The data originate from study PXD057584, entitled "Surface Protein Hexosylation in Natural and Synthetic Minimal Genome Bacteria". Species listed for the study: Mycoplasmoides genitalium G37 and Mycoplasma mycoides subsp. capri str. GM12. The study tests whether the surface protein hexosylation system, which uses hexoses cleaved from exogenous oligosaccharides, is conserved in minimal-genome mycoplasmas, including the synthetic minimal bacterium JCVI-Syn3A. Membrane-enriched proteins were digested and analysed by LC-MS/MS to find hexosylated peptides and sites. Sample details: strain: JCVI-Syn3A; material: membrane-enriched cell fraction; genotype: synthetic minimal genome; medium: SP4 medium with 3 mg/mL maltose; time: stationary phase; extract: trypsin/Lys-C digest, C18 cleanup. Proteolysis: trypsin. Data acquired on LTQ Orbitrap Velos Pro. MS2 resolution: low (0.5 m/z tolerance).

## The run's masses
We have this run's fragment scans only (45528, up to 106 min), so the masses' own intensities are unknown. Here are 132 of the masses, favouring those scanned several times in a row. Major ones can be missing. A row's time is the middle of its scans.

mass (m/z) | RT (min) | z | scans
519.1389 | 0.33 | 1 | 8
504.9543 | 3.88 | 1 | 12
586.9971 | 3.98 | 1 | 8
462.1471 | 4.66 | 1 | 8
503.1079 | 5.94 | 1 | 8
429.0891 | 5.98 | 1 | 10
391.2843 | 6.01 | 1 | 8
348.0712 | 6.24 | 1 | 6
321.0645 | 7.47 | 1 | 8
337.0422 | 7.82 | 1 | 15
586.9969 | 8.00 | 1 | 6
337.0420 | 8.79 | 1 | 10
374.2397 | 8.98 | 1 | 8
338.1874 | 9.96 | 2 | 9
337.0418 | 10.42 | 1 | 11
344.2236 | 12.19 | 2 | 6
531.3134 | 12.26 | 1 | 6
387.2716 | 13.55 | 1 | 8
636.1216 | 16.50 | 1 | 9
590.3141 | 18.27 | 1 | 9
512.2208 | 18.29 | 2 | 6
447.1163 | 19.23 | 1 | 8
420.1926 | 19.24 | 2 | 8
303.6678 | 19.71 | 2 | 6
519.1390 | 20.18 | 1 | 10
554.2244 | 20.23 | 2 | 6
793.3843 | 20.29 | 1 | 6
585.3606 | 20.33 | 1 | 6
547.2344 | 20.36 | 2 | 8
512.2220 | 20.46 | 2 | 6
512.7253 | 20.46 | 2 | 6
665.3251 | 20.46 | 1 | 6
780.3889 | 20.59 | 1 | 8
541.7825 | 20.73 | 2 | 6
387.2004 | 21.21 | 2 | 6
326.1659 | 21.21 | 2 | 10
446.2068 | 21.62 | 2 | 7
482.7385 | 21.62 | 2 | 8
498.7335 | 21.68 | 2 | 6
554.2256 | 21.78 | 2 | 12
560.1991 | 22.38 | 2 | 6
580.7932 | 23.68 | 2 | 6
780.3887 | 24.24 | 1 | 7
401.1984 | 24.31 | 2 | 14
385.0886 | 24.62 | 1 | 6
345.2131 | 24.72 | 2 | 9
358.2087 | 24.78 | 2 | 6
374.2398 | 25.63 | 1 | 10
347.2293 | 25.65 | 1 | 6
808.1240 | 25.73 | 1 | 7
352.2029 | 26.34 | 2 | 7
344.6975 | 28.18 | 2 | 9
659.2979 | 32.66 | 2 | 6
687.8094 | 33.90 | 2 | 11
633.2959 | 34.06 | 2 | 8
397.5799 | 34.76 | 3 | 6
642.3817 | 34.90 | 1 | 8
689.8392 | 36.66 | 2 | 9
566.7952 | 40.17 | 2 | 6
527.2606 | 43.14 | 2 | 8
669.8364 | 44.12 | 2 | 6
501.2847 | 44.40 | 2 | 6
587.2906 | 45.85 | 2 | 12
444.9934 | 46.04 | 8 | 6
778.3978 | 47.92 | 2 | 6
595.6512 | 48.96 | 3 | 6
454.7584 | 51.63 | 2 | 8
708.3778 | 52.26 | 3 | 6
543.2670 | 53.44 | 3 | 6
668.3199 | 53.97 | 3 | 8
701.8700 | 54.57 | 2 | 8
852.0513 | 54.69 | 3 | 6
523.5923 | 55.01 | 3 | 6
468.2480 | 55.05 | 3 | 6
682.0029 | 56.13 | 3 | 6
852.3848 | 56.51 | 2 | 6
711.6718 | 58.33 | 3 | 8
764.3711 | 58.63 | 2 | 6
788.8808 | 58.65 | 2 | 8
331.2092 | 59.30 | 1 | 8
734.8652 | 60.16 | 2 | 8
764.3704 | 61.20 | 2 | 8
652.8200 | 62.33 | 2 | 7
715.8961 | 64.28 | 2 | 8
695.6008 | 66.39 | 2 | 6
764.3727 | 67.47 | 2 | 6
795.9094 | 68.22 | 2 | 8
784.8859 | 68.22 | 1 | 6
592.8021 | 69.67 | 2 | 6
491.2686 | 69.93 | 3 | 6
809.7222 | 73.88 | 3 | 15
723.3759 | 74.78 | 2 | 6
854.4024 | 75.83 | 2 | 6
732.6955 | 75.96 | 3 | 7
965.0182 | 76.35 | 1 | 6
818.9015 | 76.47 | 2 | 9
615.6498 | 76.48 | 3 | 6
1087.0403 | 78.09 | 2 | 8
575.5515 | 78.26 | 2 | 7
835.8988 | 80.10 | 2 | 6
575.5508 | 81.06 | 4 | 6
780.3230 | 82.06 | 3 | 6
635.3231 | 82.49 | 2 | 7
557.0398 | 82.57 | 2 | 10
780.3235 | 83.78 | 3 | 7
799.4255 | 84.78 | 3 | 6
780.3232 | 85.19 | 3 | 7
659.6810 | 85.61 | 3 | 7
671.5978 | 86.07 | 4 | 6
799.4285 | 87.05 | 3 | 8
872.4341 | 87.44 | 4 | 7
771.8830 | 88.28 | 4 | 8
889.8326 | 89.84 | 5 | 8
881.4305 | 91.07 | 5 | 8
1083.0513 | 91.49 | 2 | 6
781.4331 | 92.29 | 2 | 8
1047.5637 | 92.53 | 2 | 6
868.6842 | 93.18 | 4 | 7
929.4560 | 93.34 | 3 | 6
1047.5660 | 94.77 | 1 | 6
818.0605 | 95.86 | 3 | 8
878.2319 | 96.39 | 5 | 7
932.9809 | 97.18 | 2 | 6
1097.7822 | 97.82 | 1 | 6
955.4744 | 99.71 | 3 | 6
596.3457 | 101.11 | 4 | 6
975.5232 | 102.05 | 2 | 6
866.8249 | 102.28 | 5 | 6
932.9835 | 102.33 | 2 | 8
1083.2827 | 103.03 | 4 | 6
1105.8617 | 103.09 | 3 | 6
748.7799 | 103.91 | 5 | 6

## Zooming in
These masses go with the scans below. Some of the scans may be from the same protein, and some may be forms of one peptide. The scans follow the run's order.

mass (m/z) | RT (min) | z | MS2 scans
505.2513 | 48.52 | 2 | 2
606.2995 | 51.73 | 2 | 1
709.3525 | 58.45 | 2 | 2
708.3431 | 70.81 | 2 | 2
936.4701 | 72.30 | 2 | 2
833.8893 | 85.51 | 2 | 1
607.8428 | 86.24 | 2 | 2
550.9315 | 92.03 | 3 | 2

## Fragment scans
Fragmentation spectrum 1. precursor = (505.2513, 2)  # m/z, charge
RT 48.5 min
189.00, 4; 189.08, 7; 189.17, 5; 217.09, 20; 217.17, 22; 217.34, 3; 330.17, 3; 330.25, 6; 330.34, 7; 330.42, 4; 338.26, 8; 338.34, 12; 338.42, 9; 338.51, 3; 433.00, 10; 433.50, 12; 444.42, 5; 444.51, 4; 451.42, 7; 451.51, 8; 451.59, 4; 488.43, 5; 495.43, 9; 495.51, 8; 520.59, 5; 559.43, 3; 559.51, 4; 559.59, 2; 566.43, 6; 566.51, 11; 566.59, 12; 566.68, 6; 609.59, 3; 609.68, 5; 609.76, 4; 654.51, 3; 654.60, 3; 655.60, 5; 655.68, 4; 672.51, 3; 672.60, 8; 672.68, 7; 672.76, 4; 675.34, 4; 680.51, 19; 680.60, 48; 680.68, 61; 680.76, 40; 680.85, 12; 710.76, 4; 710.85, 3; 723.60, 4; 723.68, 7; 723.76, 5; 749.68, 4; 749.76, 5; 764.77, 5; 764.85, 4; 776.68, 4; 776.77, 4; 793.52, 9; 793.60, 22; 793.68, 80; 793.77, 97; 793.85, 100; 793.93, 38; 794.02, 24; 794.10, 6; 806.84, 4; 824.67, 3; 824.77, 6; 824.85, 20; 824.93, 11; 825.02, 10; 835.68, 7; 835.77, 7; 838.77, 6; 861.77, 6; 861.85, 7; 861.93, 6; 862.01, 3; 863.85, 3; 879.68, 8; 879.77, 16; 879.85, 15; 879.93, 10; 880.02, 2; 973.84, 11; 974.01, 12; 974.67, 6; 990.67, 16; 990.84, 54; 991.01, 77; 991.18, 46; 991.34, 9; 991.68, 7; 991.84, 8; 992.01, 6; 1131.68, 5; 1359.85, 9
Match: SEINDLYR - more likely than not
From: DNA-directed RNA polymerase subunit beta' (rpoC, Q6MRX5, Mycoplasma mycoides), if the peptide is right
Ions assigned: {"b2": 217.17, "b3": 330.34, "y2": 338.34, "y3-H2O": 433.50, "b4": 444.42, "y3": 451.51, "b5": 559.51, "y4": 566.59, "b6-H2O": 654.51, "b6-NH3": 655.60, "b6": 672.60, "y5": 680.68, "y6-NH3": 776.68, "y6": 793.85, "b7": 835.77}

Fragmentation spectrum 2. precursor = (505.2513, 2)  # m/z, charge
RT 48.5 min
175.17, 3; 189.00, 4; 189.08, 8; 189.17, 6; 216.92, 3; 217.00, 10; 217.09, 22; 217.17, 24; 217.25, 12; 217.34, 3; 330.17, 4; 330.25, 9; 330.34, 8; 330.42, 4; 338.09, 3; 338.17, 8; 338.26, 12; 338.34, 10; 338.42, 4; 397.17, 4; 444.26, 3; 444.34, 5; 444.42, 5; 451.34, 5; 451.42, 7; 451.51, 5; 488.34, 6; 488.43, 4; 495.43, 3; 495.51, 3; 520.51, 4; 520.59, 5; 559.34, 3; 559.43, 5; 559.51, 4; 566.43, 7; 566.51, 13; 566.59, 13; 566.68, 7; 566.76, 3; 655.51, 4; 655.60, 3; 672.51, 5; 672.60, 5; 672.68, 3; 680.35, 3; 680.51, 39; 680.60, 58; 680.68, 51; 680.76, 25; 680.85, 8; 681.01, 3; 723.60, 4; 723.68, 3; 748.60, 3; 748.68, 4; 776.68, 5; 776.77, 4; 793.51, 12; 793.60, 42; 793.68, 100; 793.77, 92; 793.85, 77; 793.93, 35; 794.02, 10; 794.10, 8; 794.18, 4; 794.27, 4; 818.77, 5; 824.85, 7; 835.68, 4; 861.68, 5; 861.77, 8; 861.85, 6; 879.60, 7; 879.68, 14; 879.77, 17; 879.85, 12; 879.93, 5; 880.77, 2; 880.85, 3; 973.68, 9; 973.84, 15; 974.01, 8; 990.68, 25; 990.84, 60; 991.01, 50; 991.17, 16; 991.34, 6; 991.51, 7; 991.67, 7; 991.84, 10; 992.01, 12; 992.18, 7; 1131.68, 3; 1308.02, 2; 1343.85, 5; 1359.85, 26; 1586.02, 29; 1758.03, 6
Match: SEINDLYR - more likely than not
From: DNA-directed RNA polymerase subunit beta' (rpoC, Q6MRX5, Mycoplasma mycoides), if the peptide is right
Ions assigned: {"y1": 175.17, "a2": 189.17, "b2": 217.17, "b3": 330.25, "y2": 338.26, "b4": 444.34, "y3": 451.42, "b5": 559.43, "y4": 566.51, "b6-NH3": 655.51, "b6": 672.51, "y5": 680.60, "y6-NH3": 776.68, "y6": 793.68, "b7": 835.68}

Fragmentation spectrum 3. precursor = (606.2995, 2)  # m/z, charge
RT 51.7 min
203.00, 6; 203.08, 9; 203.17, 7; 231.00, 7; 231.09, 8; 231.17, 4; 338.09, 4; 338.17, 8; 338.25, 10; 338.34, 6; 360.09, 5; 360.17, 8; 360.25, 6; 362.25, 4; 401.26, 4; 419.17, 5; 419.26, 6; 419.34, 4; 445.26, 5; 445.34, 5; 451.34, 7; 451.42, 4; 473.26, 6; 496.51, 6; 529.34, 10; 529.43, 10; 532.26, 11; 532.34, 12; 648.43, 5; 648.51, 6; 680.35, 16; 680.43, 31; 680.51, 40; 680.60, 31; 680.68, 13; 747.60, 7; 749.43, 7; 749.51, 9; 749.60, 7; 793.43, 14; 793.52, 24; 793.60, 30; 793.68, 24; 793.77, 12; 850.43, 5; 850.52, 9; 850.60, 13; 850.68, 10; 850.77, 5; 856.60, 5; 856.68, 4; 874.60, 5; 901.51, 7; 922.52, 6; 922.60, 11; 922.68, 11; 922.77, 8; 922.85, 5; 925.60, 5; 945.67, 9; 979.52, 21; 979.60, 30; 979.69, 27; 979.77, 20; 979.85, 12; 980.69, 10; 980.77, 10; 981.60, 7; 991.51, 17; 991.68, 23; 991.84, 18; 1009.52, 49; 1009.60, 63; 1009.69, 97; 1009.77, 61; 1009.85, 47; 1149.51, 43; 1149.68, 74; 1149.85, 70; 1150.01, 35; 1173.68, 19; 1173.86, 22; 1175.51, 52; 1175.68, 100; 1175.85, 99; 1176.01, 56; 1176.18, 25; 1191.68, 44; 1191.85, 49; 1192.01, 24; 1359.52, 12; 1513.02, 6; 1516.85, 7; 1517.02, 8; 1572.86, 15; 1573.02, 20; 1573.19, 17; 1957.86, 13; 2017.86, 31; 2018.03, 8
Match: TTSEINDLYR - highly likely
From: DNA-directed RNA polymerase subunit beta' (rpoC, Q6MRX5, Mycoplasma mycoides)
Ions assigned: {"b2": 203.08, "y2": 338.25, "b4-H2O": 401.26, "b4": 419.26, "y3": 451.34, "y8-H2O++": 496.51, "b5": 532.34, "y5": 680.51, "y6": 793.60, "b8-H2O": 856.60, "b8": 874.60, "y7": 922.68, "y8-H2O": 991.68, "y8": 1009.69}

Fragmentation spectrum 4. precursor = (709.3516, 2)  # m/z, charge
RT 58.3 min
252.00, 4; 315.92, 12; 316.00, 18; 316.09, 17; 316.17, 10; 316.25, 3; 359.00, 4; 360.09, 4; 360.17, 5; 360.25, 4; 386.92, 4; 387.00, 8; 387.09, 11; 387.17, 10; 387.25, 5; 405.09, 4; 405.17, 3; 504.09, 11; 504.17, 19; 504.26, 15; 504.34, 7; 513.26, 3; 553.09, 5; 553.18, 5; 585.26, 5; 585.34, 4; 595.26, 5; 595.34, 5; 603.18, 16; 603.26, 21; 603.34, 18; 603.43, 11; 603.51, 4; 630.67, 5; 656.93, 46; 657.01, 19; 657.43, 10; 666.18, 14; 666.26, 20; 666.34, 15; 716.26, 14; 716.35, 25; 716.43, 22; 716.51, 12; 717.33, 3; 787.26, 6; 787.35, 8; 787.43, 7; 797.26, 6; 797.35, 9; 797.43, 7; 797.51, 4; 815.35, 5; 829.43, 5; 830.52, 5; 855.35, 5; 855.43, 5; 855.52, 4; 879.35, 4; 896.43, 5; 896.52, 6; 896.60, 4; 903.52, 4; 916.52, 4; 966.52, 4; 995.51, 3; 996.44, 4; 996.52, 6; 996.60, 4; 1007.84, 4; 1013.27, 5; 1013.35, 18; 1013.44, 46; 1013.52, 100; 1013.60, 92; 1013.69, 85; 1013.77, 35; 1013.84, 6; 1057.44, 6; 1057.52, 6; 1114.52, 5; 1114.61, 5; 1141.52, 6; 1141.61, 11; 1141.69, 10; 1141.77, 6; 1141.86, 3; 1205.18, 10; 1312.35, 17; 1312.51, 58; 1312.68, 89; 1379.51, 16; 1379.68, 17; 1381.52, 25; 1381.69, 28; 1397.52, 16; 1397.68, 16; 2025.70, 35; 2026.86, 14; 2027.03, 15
Match: EM[Oxidation]GAPSIIVNNEK - highly likely
From: DNA-directed RNA polymerase subunit beta' (rpoC, Q6MRX5, Mycoplasma mycoides)
Ions assigned: {"b3-H2O": 316.00, "b4-H2O": 387.09, "b4": 405.09, "y4": 504.17, "y5-H2O": 585.26, "y5": 603.26, "y6": 716.35, "a8": 787.35, "b8-H2O": 797.35, "b8": 815.35, "y7": 829.43, "b9-H2O": 896.52, "y8": 916.52, "y9-H2O": 995.51, "y9-NH3": 996.52, "y9": 1013.52, "a11": 1114.61, "y11": 1141.61}

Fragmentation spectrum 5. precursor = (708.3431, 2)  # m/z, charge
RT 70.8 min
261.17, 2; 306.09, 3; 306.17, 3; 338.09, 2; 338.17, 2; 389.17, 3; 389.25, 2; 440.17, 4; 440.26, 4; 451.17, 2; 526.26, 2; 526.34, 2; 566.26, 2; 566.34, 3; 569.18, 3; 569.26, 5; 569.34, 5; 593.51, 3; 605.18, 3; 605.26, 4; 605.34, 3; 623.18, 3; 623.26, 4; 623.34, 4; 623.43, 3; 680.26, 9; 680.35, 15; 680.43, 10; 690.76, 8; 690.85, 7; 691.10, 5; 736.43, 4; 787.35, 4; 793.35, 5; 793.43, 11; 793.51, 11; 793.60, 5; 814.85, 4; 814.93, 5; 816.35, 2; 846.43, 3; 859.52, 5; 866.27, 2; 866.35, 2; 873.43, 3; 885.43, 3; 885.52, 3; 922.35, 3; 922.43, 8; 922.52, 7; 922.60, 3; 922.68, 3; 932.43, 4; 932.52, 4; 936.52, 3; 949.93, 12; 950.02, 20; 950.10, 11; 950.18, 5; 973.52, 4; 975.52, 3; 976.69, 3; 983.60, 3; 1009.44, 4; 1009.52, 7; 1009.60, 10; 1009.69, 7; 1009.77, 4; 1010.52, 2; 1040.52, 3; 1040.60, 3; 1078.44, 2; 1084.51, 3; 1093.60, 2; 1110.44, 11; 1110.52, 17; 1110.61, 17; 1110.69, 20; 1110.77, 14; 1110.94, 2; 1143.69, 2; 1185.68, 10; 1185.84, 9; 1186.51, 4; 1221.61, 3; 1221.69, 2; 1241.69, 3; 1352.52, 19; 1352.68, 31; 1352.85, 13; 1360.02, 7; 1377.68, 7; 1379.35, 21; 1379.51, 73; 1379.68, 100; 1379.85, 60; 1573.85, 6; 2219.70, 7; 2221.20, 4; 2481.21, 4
Match: [Carbamidomethyl]-FTTSEINDLYR - about even
From: DNA-directed RNA polymerase subunit beta' (rpoC, Q6MRX5, Mycoplasma mycoides), if the peptide is right
Ions assigned: {"b2": 306.17, "y2": 338.17, "b3-H2O": 389.17, "y3": 451.17, "y4": 566.34, "b5-H2O": 605.26, "b5": 623.26, "y5": 680.35, "b6": 736.43, "y6": 793.43, "y7": 922.43, "y8": 1009.60, "b9": 1078.44, "y9-NH3": 1093.60, "y9": 1110.69, "b10": 1241.69}

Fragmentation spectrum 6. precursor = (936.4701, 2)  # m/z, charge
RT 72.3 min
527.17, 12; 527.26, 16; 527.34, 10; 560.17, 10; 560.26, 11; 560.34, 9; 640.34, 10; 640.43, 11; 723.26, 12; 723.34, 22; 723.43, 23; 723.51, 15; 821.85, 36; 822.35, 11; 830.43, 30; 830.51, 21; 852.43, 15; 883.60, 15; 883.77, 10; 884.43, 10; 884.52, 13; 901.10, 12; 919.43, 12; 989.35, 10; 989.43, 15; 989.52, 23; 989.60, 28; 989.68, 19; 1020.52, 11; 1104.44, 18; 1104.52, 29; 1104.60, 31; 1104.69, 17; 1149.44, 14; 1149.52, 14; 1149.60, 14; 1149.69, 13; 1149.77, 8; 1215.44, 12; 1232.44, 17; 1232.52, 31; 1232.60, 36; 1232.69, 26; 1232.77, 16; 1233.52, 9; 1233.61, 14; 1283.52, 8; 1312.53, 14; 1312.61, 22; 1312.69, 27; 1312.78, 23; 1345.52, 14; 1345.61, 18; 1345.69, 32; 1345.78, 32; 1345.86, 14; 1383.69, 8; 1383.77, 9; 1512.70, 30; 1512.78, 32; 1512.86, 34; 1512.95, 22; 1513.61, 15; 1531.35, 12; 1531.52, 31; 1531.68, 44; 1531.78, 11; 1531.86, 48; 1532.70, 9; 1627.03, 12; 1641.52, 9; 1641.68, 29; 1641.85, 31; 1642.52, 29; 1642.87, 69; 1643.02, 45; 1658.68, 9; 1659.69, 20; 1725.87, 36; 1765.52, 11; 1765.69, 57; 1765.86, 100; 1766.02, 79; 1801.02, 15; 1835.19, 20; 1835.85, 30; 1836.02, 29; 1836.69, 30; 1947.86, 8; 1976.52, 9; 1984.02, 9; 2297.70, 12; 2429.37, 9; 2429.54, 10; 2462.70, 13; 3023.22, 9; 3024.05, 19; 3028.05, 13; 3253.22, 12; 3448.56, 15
Match: VIQWLQDHEYAENVK - almost certain
From: DNA-directed RNA polymerase subunit beta' (rpoC, Q6MRX5, Mycoplasma mycoides)
Ions assigned: {"b4": 527.26, "y5": 560.26, "b5": 640.43, "y6": 723.43, "y13++": 830.43, "y7": 852.43, "b7": 883.60, "y8": 989.60, "b8": 1020.52, "y9": 1104.60, "b9": 1149.60, "y10": 1232.60, "b10": 1312.69, "y11": 1345.69, "b11": 1383.77, "b12": 1512.86, "y12": 1531.86, "y12 M+1": 1532.70, "b13": 1627.03, "y13-NH3": 1642.87, "y13": 1659.69, "b14": 1725.87}

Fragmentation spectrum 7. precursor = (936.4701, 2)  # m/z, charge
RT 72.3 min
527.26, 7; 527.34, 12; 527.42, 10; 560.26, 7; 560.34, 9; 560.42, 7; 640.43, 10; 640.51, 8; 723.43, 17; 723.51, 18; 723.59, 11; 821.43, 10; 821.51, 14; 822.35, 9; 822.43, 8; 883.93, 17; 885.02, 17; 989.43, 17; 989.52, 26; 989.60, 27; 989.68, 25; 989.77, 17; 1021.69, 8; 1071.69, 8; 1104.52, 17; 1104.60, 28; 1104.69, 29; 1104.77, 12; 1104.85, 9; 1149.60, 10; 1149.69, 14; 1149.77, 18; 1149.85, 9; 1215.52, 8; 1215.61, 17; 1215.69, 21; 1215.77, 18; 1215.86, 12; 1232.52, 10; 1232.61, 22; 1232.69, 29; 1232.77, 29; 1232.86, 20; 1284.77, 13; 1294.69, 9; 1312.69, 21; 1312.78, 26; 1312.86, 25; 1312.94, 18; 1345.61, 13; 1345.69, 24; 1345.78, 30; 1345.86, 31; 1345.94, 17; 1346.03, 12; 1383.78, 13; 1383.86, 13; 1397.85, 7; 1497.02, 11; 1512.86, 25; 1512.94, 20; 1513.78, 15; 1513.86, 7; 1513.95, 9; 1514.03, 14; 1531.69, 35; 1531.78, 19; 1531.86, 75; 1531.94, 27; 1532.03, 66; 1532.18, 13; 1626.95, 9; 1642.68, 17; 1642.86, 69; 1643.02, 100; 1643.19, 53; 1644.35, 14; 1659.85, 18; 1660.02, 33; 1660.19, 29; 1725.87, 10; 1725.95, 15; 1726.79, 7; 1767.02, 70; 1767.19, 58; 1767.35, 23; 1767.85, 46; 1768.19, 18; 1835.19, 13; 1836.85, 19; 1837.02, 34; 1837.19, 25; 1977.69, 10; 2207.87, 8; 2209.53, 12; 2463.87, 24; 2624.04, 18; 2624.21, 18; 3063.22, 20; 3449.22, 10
The same precursor as scan 6 and at about the same time. Recurring here: scan 6's y5, y6, y8, y9, y10, y11, y12 and y13.
Match: VIQWLQDHEYAENVK - highly likely
From: DNA-directed RNA polymerase subunit beta' (rpoC, Q6MRX5, Mycoplasma mycoides)
Ions assigned: {"b4": 527.34, "y5": 560.34, "b5": 640.43, "y6": 723.51, "y8": 989.60, "y9": 1104.69, "b9": 1149.77, "y10-NH3": 1215.69, "y10": 1232.69, "a10": 1284.77, "b10-H2O": 1294.69, "b10": 1312.78, "y11": 1345.86, "b11": 1383.86, "b12": 1512.86, "y12": 1531.86, "b13": 1626.95, "y13-NH3": 1642.86, "y13": 1660.02, "b14": 1725.95, "b14 M+1": 1726.79}

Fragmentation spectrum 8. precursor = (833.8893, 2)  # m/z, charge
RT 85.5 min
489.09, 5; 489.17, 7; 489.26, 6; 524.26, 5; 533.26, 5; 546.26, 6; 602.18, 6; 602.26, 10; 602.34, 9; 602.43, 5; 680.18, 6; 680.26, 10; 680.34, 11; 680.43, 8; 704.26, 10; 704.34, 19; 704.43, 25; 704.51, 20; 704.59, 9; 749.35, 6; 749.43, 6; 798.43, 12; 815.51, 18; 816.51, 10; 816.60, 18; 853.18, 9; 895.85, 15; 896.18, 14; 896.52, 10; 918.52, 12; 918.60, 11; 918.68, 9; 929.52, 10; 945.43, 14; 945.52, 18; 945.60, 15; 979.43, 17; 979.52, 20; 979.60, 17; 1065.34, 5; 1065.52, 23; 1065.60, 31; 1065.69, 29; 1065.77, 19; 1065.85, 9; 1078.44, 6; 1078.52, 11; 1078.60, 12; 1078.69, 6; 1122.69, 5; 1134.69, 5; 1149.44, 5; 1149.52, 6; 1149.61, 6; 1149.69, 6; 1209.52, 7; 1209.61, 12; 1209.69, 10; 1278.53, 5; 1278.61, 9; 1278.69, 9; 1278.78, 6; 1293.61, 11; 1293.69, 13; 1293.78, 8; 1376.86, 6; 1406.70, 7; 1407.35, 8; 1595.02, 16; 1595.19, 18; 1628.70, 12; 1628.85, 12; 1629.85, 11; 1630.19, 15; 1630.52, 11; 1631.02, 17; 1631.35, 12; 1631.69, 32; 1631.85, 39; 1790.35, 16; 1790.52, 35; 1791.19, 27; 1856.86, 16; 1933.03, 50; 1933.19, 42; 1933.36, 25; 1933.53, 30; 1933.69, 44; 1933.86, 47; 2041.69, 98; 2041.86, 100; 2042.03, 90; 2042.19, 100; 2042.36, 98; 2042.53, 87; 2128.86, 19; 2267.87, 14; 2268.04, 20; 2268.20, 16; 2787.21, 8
Match: M[Oxidation]LQEAVDALFDNER - highly likely
From: DNA-directed RNA polymerase subunit beta' (rpoC, Q6MRX5, Mycoplasma mycoides)
Ions assigned: {"y4": 533.26, "y5": 680.34, "y12++": 704.26, "y8": 979.52, "y9": 1078.60, "b10": 1134.69, "y10": 1149.69, "y11": 1278.69, "y12": 1406.70}

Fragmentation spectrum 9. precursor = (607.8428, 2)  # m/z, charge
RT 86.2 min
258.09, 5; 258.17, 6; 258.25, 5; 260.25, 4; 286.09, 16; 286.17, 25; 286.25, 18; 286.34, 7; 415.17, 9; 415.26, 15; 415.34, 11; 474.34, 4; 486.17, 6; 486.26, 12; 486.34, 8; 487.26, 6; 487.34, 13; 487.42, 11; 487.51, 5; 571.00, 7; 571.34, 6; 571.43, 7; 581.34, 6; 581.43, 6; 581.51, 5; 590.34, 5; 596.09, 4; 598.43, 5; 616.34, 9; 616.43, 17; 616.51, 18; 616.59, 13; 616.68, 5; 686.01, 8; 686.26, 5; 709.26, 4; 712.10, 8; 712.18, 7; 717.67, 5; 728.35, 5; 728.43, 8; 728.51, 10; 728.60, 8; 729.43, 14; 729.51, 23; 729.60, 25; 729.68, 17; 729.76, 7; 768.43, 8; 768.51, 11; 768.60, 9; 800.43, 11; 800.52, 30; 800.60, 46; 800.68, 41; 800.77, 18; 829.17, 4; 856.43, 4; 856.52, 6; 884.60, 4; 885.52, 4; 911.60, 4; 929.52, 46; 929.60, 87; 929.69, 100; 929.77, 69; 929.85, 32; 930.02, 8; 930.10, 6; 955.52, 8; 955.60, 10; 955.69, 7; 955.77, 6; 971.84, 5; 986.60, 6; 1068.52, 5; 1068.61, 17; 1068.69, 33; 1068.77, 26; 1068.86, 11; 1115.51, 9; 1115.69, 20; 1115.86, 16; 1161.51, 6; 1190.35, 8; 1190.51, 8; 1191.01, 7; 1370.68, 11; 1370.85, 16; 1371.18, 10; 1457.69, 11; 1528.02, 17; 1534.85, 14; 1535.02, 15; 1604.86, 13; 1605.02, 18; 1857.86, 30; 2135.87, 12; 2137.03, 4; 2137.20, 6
Match: VWEALEQVIK - highly likely
From: DNA-directed RNA polymerase subunit beta' (rpoC, Q6MRX5, Mycoplasma mycoides)
Ions assigned: {"a2": 258.17, "y2": 260.25, "b2": 286.17, "b3": 415.26, "b4": 486.26, "y4": 487.34, "a5": 571.43, "b5-H2O": 581.34, "y5-H2O": 598.43, "y5": 616.51, "b6": 728.51, "y6": 729.60, "y7": 800.60, "b7": 856.52, "y8-H2O": 911.60, "y8": 929.69, "b8": 955.60, "b9": 1068.69, "y9": 1115.69}

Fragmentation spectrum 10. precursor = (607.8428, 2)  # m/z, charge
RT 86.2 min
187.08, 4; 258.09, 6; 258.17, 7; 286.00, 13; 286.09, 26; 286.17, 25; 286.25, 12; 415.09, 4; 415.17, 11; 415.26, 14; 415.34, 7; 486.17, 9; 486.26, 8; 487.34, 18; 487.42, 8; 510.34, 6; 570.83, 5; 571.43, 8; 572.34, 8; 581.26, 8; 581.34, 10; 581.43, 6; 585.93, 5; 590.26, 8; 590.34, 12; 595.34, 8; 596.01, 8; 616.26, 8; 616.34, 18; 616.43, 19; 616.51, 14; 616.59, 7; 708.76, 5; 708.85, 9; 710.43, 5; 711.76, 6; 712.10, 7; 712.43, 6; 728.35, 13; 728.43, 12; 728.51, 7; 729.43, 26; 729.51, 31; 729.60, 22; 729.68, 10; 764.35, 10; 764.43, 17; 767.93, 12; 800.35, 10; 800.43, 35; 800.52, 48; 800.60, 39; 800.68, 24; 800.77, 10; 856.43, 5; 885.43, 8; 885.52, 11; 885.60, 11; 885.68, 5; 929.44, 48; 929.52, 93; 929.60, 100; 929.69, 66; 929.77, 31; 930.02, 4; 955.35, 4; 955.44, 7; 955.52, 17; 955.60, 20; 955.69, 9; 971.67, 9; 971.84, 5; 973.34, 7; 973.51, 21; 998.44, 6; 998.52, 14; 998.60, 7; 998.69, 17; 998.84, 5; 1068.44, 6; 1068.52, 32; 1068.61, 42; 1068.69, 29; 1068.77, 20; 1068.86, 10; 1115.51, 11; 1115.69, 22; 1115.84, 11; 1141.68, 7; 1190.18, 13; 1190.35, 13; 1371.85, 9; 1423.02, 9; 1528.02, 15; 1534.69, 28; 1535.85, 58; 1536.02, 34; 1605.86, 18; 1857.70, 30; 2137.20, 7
The same precursor as scan 9 and at about the same time. Shared peaks include scan 9's b8, b9, y4, y5, y6, y7, y8 and y9.
Match: VWEALEQVIK - almost certain
From: DNA-directed RNA polymerase subunit beta' (rpoC, Q6MRX5, Mycoplasma mycoides)
Ions assigned: {"a2": 258.17, "b2": 286.09, "b3": 415.26, "b4": 486.17, "y4": 487.34, "a5": 571.43, "b5-H2O": 581.34, "y5": 616.43, "b6-H2O": 710.43, "y6-NH3": 712.43, "b6": 728.35, "y6": 729.51, "y7": 800.52, "b7": 856.43, "y8": 929.60, "b8": 955.60, "b9": 1068.61, "y9": 1115.69}

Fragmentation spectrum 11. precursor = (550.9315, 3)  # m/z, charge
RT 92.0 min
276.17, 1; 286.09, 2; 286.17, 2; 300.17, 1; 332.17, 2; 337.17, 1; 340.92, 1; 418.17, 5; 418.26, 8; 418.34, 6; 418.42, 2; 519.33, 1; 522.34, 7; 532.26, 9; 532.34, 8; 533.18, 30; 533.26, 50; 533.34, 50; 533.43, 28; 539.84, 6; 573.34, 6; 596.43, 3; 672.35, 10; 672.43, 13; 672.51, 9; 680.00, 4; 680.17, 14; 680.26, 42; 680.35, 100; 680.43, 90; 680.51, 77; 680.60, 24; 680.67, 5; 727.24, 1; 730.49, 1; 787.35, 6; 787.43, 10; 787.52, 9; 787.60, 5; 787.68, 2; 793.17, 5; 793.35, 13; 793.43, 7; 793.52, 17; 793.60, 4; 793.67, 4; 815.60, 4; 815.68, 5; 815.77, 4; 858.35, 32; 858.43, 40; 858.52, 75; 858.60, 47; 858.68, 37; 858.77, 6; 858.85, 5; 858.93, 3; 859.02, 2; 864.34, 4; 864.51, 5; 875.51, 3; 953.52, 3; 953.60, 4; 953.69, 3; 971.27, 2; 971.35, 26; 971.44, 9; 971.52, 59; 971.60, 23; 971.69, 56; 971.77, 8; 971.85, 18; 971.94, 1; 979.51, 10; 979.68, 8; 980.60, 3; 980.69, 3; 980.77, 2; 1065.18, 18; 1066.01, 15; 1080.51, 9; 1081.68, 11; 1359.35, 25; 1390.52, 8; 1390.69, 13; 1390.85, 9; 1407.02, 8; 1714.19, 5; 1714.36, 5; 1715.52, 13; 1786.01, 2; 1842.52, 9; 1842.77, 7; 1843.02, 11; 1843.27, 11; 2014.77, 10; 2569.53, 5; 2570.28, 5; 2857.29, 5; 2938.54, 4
Against scan 8, the neutral mass is about 15.99 Da lighter. Shared peaks include that scan's y4, y5, y8 and y12.
Match: MLQEAVDALFDNER - highly likely
From: DNA-directed RNA polymerase subunit beta' (rpoC, Q6MRX5, Mycoplasma mycoides)
Ions assigned: {"y2-H2O": 286.17, "y3": 418.26, "y4": 533.26, "y9++": 539.84, "b5": 573.34, "b6": 672.43, "y5": 680.35, "b7": 787.43, "y6": 793.52, "b8": 858.52, "y7": 864.51, "b9-H2O": 953.60, "b9": 971.52, "y8": 979.51, "y12": 1407.02}

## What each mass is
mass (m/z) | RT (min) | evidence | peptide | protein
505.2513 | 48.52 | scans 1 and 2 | SEINDLYR (uncertain) | rpoC, if the peptide is right
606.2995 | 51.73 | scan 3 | TTSEINDLYR | rpoC
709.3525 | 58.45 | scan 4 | EM[Oxidation]GAPSIIVNNEK | rpoC
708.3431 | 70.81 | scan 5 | [Carbamidomethyl]-FTTSEINDLYR (only a guess) | rpoC, if the peptide is right
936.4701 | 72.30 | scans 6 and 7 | VIQWLQDHEYAENVK | rpoC
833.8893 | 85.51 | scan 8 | M[Oxidation]LQEAVDALFDNER | rpoC
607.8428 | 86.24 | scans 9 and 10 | VWEALEQVIK | rpoC
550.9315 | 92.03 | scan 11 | MLQEAVDALFDNER | rpoC

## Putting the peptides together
- Scans 3, 4, 6, 7, 8, 9, 10 and 11: 5 peptides of DNA-directed RNA polymerase subunit beta' (rpoC, Q6MRX5, Mycoplasma mycoides). These scans cover residues 304-313, 327-339, 341-354, 424-438 and 451-460 of its 1255 residues. Scans 1, 2 and 5 may belong here too.